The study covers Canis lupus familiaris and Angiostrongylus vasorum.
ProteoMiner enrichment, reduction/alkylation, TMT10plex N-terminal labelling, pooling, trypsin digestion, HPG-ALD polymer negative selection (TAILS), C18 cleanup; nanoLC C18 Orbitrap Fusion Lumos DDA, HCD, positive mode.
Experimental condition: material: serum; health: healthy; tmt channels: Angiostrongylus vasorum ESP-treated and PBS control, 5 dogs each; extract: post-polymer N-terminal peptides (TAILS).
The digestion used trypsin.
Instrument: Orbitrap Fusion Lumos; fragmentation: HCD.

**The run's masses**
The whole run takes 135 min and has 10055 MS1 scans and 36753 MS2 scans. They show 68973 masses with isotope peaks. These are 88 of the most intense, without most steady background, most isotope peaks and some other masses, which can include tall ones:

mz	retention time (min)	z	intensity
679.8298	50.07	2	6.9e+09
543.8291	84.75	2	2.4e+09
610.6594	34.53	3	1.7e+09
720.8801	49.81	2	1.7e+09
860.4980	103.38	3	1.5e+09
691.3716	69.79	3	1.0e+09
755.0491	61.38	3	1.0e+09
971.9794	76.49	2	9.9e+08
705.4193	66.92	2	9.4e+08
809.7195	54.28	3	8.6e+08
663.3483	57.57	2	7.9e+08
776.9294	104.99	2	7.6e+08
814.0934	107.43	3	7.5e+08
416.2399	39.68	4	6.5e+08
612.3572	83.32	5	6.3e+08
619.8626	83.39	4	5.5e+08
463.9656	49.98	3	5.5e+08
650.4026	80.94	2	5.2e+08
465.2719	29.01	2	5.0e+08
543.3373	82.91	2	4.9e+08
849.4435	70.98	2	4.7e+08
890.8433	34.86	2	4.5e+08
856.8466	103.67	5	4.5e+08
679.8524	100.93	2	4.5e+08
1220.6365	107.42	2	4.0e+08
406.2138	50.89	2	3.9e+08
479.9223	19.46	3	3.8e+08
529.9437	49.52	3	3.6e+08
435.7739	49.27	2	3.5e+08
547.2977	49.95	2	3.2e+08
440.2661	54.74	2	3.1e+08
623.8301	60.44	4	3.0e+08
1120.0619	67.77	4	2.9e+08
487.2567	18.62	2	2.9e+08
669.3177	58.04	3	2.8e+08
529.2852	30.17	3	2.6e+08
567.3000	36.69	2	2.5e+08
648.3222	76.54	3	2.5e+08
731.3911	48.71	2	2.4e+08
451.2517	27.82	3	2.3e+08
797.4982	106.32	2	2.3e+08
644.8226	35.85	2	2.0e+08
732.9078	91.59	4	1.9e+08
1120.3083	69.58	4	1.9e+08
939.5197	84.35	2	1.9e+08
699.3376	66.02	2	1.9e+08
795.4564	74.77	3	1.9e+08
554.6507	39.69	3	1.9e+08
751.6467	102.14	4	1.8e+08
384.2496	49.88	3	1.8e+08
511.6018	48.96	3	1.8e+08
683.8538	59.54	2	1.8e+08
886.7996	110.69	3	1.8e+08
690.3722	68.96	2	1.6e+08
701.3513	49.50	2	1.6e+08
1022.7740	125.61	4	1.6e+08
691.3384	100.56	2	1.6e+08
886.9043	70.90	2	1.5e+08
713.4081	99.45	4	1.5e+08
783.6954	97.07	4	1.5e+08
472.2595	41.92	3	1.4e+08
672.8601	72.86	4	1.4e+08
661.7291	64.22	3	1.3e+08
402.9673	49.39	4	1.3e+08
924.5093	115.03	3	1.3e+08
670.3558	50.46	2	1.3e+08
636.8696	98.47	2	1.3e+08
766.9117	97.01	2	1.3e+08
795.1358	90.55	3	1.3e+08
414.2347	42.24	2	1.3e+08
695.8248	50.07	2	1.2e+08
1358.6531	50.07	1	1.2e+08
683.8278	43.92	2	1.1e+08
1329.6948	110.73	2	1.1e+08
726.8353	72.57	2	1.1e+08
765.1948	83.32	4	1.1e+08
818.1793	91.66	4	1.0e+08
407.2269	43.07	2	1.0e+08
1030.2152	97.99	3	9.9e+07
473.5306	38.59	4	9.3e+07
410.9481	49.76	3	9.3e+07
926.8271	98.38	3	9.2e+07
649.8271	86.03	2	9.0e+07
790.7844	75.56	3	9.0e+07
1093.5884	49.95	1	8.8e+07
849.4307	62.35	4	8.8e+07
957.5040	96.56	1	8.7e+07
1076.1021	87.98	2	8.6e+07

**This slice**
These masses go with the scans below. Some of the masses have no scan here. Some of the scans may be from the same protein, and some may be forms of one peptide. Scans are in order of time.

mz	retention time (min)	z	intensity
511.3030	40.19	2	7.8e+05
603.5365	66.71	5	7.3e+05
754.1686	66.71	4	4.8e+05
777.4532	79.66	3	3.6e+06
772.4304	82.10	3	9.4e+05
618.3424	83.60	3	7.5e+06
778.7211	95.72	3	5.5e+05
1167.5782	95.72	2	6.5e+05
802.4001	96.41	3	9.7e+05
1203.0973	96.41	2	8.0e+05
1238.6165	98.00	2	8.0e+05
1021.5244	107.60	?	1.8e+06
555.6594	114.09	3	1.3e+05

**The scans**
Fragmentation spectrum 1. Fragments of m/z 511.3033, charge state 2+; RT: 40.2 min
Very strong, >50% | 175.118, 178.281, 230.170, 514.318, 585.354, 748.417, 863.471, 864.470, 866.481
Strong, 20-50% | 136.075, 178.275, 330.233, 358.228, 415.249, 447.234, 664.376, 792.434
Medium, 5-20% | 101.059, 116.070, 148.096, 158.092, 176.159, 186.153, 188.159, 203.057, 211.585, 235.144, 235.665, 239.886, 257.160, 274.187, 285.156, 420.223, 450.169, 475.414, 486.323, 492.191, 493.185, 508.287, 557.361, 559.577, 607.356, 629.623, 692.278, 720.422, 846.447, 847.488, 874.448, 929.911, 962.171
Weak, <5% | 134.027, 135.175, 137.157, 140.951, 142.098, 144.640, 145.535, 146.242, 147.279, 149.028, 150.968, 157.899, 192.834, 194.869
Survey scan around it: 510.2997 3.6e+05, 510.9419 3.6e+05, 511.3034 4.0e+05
Suggested sequence: [+229.1629]-QGVAYVR [firm, 99%]
From: C4a anaphylatoxin (LOC481722, A0A8P0PB17, Canis lupus)
Ion assignments: 136.08 immonium Y, 158.09 y(1)-NH3, 175.12 y(1), 230.17 whole tag, 257.16 y(2)-NH3, 274.19 y(2), 330.23 a(1), 358.23 b(1), 415.25 b(2), 420.22 y(3)-NH3, 486.32 a(3), 508.29 y(4), 514.32 b(3), 557.36 a(4), 585.35 b(4), 607.36 y(5), 664.38 y(6), 720.42 a(5), 748.42 b(5), 847.49 b(6)

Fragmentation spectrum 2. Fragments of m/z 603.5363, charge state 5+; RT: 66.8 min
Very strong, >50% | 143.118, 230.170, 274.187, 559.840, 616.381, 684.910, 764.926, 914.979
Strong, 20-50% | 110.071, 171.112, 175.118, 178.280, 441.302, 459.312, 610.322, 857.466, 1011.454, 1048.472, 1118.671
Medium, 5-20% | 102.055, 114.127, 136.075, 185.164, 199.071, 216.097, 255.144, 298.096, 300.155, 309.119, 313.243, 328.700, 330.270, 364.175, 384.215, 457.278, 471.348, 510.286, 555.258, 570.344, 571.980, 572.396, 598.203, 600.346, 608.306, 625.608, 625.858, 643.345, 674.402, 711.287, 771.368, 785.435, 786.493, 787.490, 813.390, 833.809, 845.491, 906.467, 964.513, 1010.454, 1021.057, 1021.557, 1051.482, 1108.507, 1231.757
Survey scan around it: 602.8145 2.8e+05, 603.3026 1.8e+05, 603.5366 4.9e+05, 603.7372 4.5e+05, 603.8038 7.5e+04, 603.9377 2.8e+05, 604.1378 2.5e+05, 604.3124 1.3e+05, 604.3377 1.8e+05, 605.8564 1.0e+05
Suggested sequence: GLESQTK[+229.1629]LVDGQC[+57.0215]HISLSK[+229.1629]AEVR [firm, 99%]
From: C4a anaphylatoxin (LOC481722, A0A8P0PB17, Canis lupus)
Ion assignments: 102.06 immonium E, 110.07 immonium H, 143.12 a(2), 171.11 b(2), 175.12 y(1), 216.10 int(SQ), 230.17 whole tag, 274.19 y(2), 298.10 int(C[+57.0215]H), 300.16 b(3), 441.30 int(TK[+229.1629]-H2O), 459.31 int(TK[+229.1629]), 471.35 int(K[+229.1629]L), 510.29 y(11)^3+, 559.84 y(8)^2+, 571.98 y(13)^3+, 572.40 int(TK[+229.1629]L), 610.32 y(14)^3+, 616.38 y(9)^2+, 643.35 y(15)^3+, 674.40 int(SQTK[+229.1629]), 684.91 y(10)^2+, 764.93 y(11)^2+, 833.81 y(18)^3+, 857.47 y(13)^2+, 906.47 y(14)-NH3^2+, 914.98 y(14)^2+, 964.51 y(15)^2+, 1021.06 y(16)^2+, 1021.56 y(16)^2+ M+1, 1118.67 y(8), 1231.76 y(9)

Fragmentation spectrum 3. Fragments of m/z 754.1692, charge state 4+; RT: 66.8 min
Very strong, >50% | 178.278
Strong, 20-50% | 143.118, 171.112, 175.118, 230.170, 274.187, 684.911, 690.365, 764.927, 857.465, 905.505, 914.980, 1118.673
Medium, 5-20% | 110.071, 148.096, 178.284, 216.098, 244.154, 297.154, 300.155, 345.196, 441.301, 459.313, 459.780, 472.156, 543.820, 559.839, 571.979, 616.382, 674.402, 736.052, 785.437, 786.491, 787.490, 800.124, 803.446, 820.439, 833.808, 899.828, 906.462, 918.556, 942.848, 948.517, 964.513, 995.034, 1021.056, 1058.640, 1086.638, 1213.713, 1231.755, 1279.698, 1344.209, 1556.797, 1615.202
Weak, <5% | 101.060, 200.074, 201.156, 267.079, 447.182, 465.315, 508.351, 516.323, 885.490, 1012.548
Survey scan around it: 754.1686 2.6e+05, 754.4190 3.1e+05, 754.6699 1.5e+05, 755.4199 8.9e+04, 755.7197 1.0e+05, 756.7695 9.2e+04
The same neutral mass as scan 2, in a different charge state and at about the same time. The peaks in common include that scan's y(10)^2+, y(11)^2+, y(13)^2+, y(13)^3+, y(14)^2+, y(15)^2+, y(16)^2+ and y(18)^3+.
Suggested sequence: GLESQTK[+229.1629]LVDGQC[+57.0215]HISLSK[+229.1629]AEVR [firm, 99%]
From: C4a anaphylatoxin (LOC481722, A0A8P0PB17, Canis lupus)
Ion assignments: 110.07 immonium H, 143.12 a(2), 171.11 b(2), 175.12 y(1), 216.10 int(SQ), 230.17 whole tag, 274.19 y(2), 300.16 b(3), 441.30 int(TK[+229.1629]-H2O), 459.31 int(TK[+229.1629]), 459.78 y(6)^2+, 516.32 y(7)^2+, 543.82 b(8)^2+, 559.84 y(8)^2+, 571.98 y(13)^3+, 616.38 y(9)^2+, 674.40 int(SQTK[+229.1629]), 684.91 y(10)^2+, 764.93 y(11)^2+, 800.12 y(17)^3+, 820.44 y(12)-NH3^2+, 833.81 y(18)^3+, 857.47 y(13)^2+, 905.51 y(20)^3+, 906.46 y(14)-NH3^2+, 914.98 y(14)^2+, 918.56 y(6), 948.52 y(21)^3+, 964.51 y(15)^2+, 1012.55 y(16)-NH3^2+, 1021.06 y(16)^2+, 1058.64 a(8), 1086.64 b(8), 1118.67 y(8), 1231.76 y(9)

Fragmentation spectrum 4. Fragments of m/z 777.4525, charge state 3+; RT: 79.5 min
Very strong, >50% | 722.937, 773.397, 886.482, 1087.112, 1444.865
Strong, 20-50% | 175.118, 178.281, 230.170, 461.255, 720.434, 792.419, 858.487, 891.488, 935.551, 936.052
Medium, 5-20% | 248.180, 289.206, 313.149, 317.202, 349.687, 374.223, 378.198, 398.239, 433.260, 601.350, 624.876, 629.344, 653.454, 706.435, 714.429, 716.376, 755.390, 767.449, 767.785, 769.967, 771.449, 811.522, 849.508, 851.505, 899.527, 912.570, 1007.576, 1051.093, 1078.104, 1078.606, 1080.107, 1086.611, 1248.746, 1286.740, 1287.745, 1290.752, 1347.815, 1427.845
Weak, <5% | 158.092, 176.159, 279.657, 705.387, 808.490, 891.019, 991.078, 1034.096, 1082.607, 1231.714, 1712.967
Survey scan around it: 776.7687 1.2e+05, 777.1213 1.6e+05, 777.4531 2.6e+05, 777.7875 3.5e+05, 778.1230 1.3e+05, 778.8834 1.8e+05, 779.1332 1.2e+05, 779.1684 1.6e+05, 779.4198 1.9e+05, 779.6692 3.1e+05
Suggested sequence: [+229.1629]-SGSPASGIPVK[+229.1629]VSATLSSAR [firm, 99%]
From: C4a anaphylatoxin (LOC481722, A0A8P0PB17, Canis lupus)
Ion assignments: 158.09 y(1)-NH3, 175.12 y(1), 230.17 whole tag, 289.21 a(1), 313.15 int(GSPA), 317.20 b(1), 374.22 b(2), 433.26 a(3), 461.26 b(3), 601.35 a(5), 624.88 y(10)^2+, 629.34 b(5), 653.45 int(PVK[+229.1629]V), 705.39 y(7), 714.43 y(12)-NH3^2+, 716.38 b(6), 720.43 b(11)^2+, 722.94 y(12)^2+, 755.39 b(7)-H2O, 769.97 b(12)^2+, 771.45 precursor-H2O^3+, 773.40 b(7), 792.42 y(8), 811.52 int(PVK[+229.1629]VSA), 851.51 y(15)^2+, 858.49 a(8), 886.48 b(8), 891.02 b(15)-NH3^2+, 891.49 y(9), 899.53 b(15)^2+, 935.55 y(17)^2+, 936.05 y(17)^2+ M+1, 991.08 b(17)-NH3^2+, 1007.58 y(19)^2+, 1034.10 b(18)-H2O^2+, 1082.61 b(10), 1231.71 y(10)-NH3, 1248.75 y(10), 1347.82 y(11), 1427.85 y(12)-NH3, 1444.87 y(12)

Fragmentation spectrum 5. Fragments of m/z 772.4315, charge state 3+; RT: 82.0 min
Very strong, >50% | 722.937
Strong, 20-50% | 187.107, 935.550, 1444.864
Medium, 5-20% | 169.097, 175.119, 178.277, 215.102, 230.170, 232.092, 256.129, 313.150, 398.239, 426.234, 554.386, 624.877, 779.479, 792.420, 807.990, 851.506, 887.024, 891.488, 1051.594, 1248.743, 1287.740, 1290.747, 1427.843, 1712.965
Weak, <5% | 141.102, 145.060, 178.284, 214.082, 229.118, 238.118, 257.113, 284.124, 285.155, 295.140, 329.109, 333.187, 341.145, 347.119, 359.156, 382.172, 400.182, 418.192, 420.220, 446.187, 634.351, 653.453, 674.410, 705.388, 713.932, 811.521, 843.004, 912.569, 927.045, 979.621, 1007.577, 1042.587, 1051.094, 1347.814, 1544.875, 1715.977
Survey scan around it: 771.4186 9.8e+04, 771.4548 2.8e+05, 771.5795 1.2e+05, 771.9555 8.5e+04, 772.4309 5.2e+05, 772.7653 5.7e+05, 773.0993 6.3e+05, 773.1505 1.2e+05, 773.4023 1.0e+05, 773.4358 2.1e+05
Compared with scan 4, this peptide measures about 15.06 Da lighter. Shared peaks include that scan's y(10), y(10)^2+, y(11), y(12), y(12)^2+, y(15)^2+, y(17)^2+ and y(19)^2+. Shifted by that mass: that scan's b(2) to 359.16 (b(4) here), b(3) to 446.19 (b(5) here).
Suggested sequence: DVSGSPASGIPVK[+229.1629]VSATLSSAR [firm, 99%]
From: C4a anaphylatoxin (LOC481722, A0A8P0PB17, Canis lupus)
Ion assignments: 141.10 int(PA-CO), 145.06 int(SG), 169.10 int(PA), 175.12 y(1), 187.11 a(2), 214.08 int(SGS-H2O), 215.10 b(2), 230.17 whole tag, 232.09 int(SGS), 238.12 int(SPA-H2O), 256.13 int(SPA), 284.12 b(3)-H2O, 313.15 int(GSPA), 333.19 y(3), 341.15 b(4)-H2O, 359.16 b(4), 418.19 a(5), 420.22 y(4), 426.23 int(PASGI), 446.19 b(5), 554.39 int(PVK[+229.1629]), 624.88 y(10)^2+, 634.35 y(6), 653.45 int(PVK[+229.1629]V), 674.41 y(11)^2+, 705.39 y(7), 713.93 y(12)-H2O^2+, 722.94 y(12)^2+, 779.48 y(13)^2+, 792.42 y(8), 807.99 y(14)^2+, 811.52 int(PVK[+229.1629]VSA), 851.51 y(15)^2+, 887.02 y(16)^2+, 891.49 y(9), 927.05 y(17)-NH3^2+, 935.55 y(17)^2+, 1007.58 y(19)^2+, 1042.59 y(20)-NH3^2+, 1051.09 y(20)^2+, 1248.74 y(10), 1347.81 y(11), 1427.84 y(12)-NH3, 1444.86 y(12)

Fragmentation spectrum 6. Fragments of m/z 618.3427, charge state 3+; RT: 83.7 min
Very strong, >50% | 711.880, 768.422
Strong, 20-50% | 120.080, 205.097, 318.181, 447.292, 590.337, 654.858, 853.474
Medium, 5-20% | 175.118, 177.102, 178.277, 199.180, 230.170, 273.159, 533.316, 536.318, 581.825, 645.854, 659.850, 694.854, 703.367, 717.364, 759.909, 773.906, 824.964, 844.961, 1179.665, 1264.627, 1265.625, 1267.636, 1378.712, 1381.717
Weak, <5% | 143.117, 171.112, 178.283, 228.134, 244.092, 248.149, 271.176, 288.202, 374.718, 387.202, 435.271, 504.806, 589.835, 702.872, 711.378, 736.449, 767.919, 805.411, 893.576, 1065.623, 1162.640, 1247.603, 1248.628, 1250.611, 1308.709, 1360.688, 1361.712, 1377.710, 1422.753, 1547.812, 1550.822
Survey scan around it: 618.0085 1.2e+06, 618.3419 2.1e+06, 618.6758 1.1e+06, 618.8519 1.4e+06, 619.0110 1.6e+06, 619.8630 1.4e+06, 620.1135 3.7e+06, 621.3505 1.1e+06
Suggested sequence: FGLLNENGDK[+229.1629]TFLR [firm, 99%]
From: C4a anaphylatoxin (LOC481722, A0A8P0PB17, Canis lupus)
Ion assignments: 120.08 immonium F, 143.12 int(GL-CO), 171.11 int(GL), 175.12 y(1), 177.10 a(2), 205.10 b(2), 228.13 int(LN), 230.17 whole tag, 244.09 int(NE), 271.18 y(2)-NH3, 288.20 y(2), 318.18 b(3), 435.27 y(3), 447.29 y(5)^2+, 504.81 y(6)^2+, 533.32 y(7)^2+, 536.32 y(4), 581.83 y(8)-NH3^2+, 590.34 y(8)^2+, 645.85 y(9)-H2O^2+, 654.86 y(9)^2+, 702.87 y(10)-H2O^2+, 703.37 y(10)-NH3^2+, 711.88 y(10)^2+, 759.91 y(11)-NH3^2+, 768.42 y(11)^2+, 824.96 y(12)^2+, 844.96 y(13)-NH3^2+, 853.47 y(13)^2+, 893.58 y(5), 1065.62 y(7), 1162.64 y(8)-NH3, 1179.67 y(8), 1308.71 y(9), 1422.75 y(10), 1547.81 b(12)-H2O

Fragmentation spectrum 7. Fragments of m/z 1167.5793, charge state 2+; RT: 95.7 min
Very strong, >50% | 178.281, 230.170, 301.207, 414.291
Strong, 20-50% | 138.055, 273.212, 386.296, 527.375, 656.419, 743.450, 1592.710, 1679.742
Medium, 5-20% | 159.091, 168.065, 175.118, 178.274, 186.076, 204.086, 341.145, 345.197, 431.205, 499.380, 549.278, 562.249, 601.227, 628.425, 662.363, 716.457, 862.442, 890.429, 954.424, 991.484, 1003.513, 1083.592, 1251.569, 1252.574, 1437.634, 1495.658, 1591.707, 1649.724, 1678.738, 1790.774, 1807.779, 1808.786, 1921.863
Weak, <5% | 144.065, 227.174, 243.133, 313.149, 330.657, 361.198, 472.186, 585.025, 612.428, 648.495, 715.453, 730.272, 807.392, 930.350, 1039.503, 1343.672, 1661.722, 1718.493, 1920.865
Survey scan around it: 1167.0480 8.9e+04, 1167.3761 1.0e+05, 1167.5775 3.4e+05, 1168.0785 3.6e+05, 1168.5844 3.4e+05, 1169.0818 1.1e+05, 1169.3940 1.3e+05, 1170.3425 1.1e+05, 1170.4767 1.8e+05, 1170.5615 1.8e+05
Suggested sequence: [+229.1629]-AIIESPGGEMEEAELTSWR [firm, 99%]
From: C4a anaphylatoxin (LOC481722, A0A8P0PB17, Canis lupus)
Ion assignments: 159.09 immonium W, 175.12 y(1), 227.17 int(II), 230.17 whole tag, 243.13 int(IE), 273.21 a(1), 301.21 b(1), 341.15 int(PGGE), 361.20 y(2), 386.30 a(2), 414.29 b(2), 431.21 y(3)-NH3, 472.19 int(PGGEM), 499.38 a(3), 527.38 b(3), 549.28 y(4), 601.23 int(PGGEME), 628.43 a(4), 656.42 b(4), 662.36 y(5), 715.45 a(5), 743.45 b(5), 862.44 y(7), 991.48 y(8), 1083.59 b(9), 1251.57 y(10), 1252.57 y(10) M+1, 1343.67 b(11), 1437.63 y(12), 1591.71 y(14), 1661.72 y(15)-NH3, 1678.74 y(15), 1807.78 y(16), 1808.79 y(16) M+1, 1920.87 y(17)

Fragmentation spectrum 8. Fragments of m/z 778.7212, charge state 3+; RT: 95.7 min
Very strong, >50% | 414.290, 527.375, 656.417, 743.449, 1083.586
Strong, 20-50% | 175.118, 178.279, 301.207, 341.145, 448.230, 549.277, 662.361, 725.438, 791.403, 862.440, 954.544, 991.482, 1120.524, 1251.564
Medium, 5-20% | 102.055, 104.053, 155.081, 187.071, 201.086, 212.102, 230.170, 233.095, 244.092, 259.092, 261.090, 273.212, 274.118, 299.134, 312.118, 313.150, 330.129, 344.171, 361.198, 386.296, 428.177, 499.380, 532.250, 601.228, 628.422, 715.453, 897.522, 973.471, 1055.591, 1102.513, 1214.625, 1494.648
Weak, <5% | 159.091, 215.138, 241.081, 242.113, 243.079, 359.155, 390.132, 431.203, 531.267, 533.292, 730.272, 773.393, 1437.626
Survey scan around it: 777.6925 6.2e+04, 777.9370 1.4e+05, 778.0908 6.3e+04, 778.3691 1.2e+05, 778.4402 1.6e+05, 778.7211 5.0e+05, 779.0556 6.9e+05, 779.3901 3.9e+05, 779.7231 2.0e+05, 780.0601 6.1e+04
The same neutral mass as scan 7, at another charge and at about the same time. Recurring here: scan 7's y(1), y(2), y(4), y(5), y(7), y(8), y(10) and y(12).
Suggested sequence: [+229.1629]-AIIESPGGEMEEAELTSWR [firm, 99%]
From: C4a anaphylatoxin (LOC481722, A0A8P0PB17, Canis lupus)
Ion assignments: 102.06 immonium E, 104.05 immonium M, 155.08 int(PG), 159.09 immonium W, 175.12 y(1), 187.07 int(GE), 201.09 int(EA), 212.10 int(PGG), 215.14 int(LT), 230.17 whole tag, 233.10 int(EM-CO), 241.08 int(EE-H2O), 242.11 int(SPG), 243.08 int(EM-H2O), 244.09 int(GGE), 259.09 int(EE), 261.09 int(EM), 273.21 a(1), 274.12 int(SW), 299.13 int(SPGG), 301.21 b(1), 312.12 int(EEA-H2O), 330.13 int(EEA), 341.15 int(PGGE), 344.17 y(2)-NH3, 361.20 y(2), 386.30 a(2), 390.13 int(EME), 414.29 b(2), 431.20 y(3)-NH3, 448.23 y(3), 499.38 a(3), 527.38 b(3), 531.27 y(4)-H2O, 532.25 y(4)-NH3, 549.28 y(4), 601.23 int(PGGEME), 628.42 a(4), 656.42 b(4), 662.36 y(5), 715.45 a(5), 725.44 b(5)-H2O, 743.45 b(5), 773.39 y(6)-H2O, 791.40 y(6), 862.44 y(7), 897.52 b(7), 954.54 b(8), 973.47 y(8)-H2O, 991.48 y(8), 1055.59 a(9), 1083.59 b(9), 1102.51 y(9)-H2O, 1120.52 y(9), 1214.63 b(10), 1251.56 y(10), 1437.63 y(12), 1494.65 y(13)

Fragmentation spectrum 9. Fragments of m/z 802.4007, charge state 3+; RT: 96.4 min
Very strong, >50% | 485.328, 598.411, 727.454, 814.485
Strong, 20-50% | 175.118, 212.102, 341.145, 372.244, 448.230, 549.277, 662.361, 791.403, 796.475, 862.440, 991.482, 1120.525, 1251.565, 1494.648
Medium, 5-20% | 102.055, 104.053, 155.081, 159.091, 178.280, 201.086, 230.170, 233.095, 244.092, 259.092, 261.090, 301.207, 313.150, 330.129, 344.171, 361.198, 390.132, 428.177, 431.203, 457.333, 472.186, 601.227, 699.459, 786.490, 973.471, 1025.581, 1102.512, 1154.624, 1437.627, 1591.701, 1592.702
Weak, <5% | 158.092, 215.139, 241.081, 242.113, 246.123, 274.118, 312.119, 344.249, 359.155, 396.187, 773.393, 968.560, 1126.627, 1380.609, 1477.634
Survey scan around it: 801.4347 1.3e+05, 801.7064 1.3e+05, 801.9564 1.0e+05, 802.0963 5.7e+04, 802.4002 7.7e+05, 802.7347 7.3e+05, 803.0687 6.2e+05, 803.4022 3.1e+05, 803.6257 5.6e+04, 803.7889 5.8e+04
Relative to scan 7, this peptide measures about 71.04 Da heavier. The peaks in common include scan 7's y(2), y(4), y(5), y(7), y(8), y(10), y(12) and y(14). Moved by the same mass: that scan's b(2) to 485.33 (b(3) here), b(3) to 598.41 (b(4) here), b(4) to 727.45 (b(5) here), b(5) to 814.49 (b(6) here), b(9) to 1154.62 (b(10) here).
Suggested sequence: [+229.1629]-AAIIESPGGEMEEAELTSWR [firm, 99%]
From: C4a anaphylatoxin (LOC481722, A0A8P0PB17, Canis lupus)
Ion assignments: 102.06 immonium E, 104.05 immonium M, 155.08 int(PG), 158.09 y(1)-NH3, 159.09 immonium W, 175.12 y(1), 201.09 int(EA), 212.10 int(PGG), 215.14 int(LT), 230.17 whole tag, 233.10 int(EM-CO), 241.08 int(EE-H2O), 242.11 int(SPG), 244.09 int(GGE), 246.12 int(SW-CO), 259.09 int(EE), 261.09 int(EM), 274.12 int(SW), 301.21 b(1), 312.12 int(EEA-H2O), 330.13 int(EEA), 341.15 int(PGGE), 344.17 y(2)-NH3, 344.25 a(2), 361.20 y(2), 372.24 b(2), 390.13 int(EME), 431.20 y(3)-NH3, 448.23 y(3), 457.33 a(3), 472.19 int(PGGEM), 485.33 b(3), 549.28 y(4), 598.41 b(4), 601.23 int(PGGEME), 662.36 y(5), 699.46 a(5), 727.45 b(5), 773.39 y(6)-H2O, 786.49 a(6), 791.40 y(6), 796.48 b(6)-H2O, 814.49 b(6), 862.44 y(7), 968.56 b(8), 973.47 y(8)-H2O, 991.48 y(8), 1025.58 b(9), 1102.51 y(9)-H2O, 1120.53 y(9), 1126.63 a(10), 1154.62 b(10), 1251.57 y(10), 1380.61 y(11), 1437.63 y(12), 1477.63 y(13)-NH3, 1494.65 y(13), 1591.70 y(14), 1592.70 y(14) M+1

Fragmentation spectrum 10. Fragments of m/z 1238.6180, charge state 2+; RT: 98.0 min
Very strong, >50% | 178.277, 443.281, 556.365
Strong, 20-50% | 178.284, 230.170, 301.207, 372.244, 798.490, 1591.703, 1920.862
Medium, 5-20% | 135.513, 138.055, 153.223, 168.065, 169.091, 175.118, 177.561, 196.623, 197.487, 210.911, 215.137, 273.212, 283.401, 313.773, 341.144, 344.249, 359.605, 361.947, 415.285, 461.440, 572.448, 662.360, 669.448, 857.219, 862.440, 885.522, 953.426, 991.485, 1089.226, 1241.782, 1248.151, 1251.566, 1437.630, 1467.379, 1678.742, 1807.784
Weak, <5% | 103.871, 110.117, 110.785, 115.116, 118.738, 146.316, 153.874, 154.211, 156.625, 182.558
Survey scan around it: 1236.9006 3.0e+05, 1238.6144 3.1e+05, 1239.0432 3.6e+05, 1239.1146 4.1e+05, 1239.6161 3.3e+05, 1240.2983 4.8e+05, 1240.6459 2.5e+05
Against scan 9, the neutral mass is about 71.04 Da heavier. Shared peaks include scan 9's b(2), y(1), y(5), y(7), y(8), y(10), y(12) and y(14). Shifted by that mass: scan 9's b(3) to 556.37 (b(4) here), b(4) to 669.45 (b(5) here), b(5) to 798.49 (b(6) here), b(6) to 885.52 (b(7) here).
Suggested sequence: [+229.1629]-AAAIIESPGGEMEEAELTSWR [firm, 99%]
From: C4a anaphylatoxin (LOC481722, A0A8P0PB17, Canis lupus)
Ion assignments: 175.12 y(1), 215.14 int(LT), 230.17 whole tag, 273.21 a(1), 301.21 b(1), 341.14 int(PGGE), 344.25 a(2), 372.24 b(2), 415.29 a(3), 443.28 b(3), 556.37 b(4), 662.36 y(5), 669.45 b(5), 798.49 b(6), 862.44 y(7), 885.52 b(7), 991.49 y(8), 1251.57 y(10), 1437.63 y(12), 1591.70 y(14), 1678.74 y(15), 1807.78 y(16), 1920.86 y(17)

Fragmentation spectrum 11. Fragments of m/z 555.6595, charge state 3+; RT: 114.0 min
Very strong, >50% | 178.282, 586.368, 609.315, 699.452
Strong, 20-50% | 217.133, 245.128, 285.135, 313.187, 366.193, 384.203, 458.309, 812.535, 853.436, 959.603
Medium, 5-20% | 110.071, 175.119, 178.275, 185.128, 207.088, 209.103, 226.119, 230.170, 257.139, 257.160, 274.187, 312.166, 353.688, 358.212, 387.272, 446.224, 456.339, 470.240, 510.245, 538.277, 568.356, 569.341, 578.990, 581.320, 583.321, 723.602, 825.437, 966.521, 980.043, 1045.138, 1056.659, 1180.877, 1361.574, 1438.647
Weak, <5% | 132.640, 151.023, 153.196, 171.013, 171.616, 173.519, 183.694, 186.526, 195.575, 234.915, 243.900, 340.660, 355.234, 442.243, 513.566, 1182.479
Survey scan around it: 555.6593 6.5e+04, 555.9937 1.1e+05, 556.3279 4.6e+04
Suggested sequence: HFVPGAPFLLQALVR [firm, 99%]
From: C4a anaphylatoxin (LOC481722, A0A8P0PB17, Canis lupus)
Ion assignments: 110.07 immonium H, 175.12 y(1), 185.13 int(AL), 217.13 int(PF-CO), 226.12 int(PGA), 245.13 int(PF), 257.14 a(2), 257.16 y(2)-NH3, 274.19 y(2), 285.14 b(2), 313.19 int(LQA), 353.69 b(7)^2+, 355.23 int(LLQ), 358.21 int(PFL), 366.19 b(3)-H2O, 384.20 b(3), 387.27 y(3), 458.31 y(4), 470.24 int(PGAPF), 538.28 b(5), 569.34 y(5)-NH3, 581.32 a(6), 583.32 int(PGAPFL), 586.37 y(5), 609.32 b(6), 699.45 y(6), 812.54 y(7), 825.44 a(8), 853.44 b(8), 959.60 y(8), 966.52 b(9), 1056.66 y(9)

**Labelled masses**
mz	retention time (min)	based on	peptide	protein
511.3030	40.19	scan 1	[+229.1629]-QGVAYVR	C4a anaphylatoxin (A0A8P0PB17)
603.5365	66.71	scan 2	GLESQTK[+229.1629]LVDGQC[+57.0215]HISLSK[+229.1629]AEVR	C4a anaphylatoxin (A0A8P0PB17)
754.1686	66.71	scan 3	GLESQTK[+229.1629]LVDGQC[+57.0215]HISLSK[+229.1629]AEVR	C4a anaphylatoxin (A0A8P0PB17)
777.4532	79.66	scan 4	[+229.1629]-SGSPASGIPVK[+229.1629]VSATLSSAR	C4a anaphylatoxin (A0A8P0PB17)
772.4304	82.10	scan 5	DVSGSPASGIPVK[+229.1629]VSATLSSAR	C4a anaphylatoxin (A0A8P0PB17)
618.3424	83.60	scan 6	FGLLNENGDK[+229.1629]TFLR	C4a anaphylatoxin (A0A8P0PB17)
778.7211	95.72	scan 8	[+229.1629]-AIIESPGGEMEEAELTSWR	C4a anaphylatoxin (A0A8P0PB17)
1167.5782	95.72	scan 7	[+229.1629]-AIIESPGGEMEEAELTSWR	C4a anaphylatoxin (A0A8P0PB17)
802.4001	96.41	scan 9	[+229.1629]-AAIIESPGGEMEEAELTSWR	C4a anaphylatoxin (A0A8P0PB17)
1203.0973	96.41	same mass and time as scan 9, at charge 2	[+229.1629]-AAIIESPGGEMEEAELTSWR	C4a anaphylatoxin (A0A8P0PB17)
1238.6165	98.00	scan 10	[+229.1629]-AAAIIESPGGEMEEAELTSWR	C4a anaphylatoxin (A0A8P0PB17)
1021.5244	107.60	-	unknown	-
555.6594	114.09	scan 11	HFVPGAPFLLQALVR	C4a anaphylatoxin (A0A8P0PB17)

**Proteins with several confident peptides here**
- Scans 1, 2, 3, 4, 5, 6, 7, 8, 9, 10 and 11: 9 peptides of C4a anaphylatoxin (LOC481722, A0A8P0PB17, Canis lupus). These scans cover residues 429-472, 493-513 and 529-565 of its 1898 residues.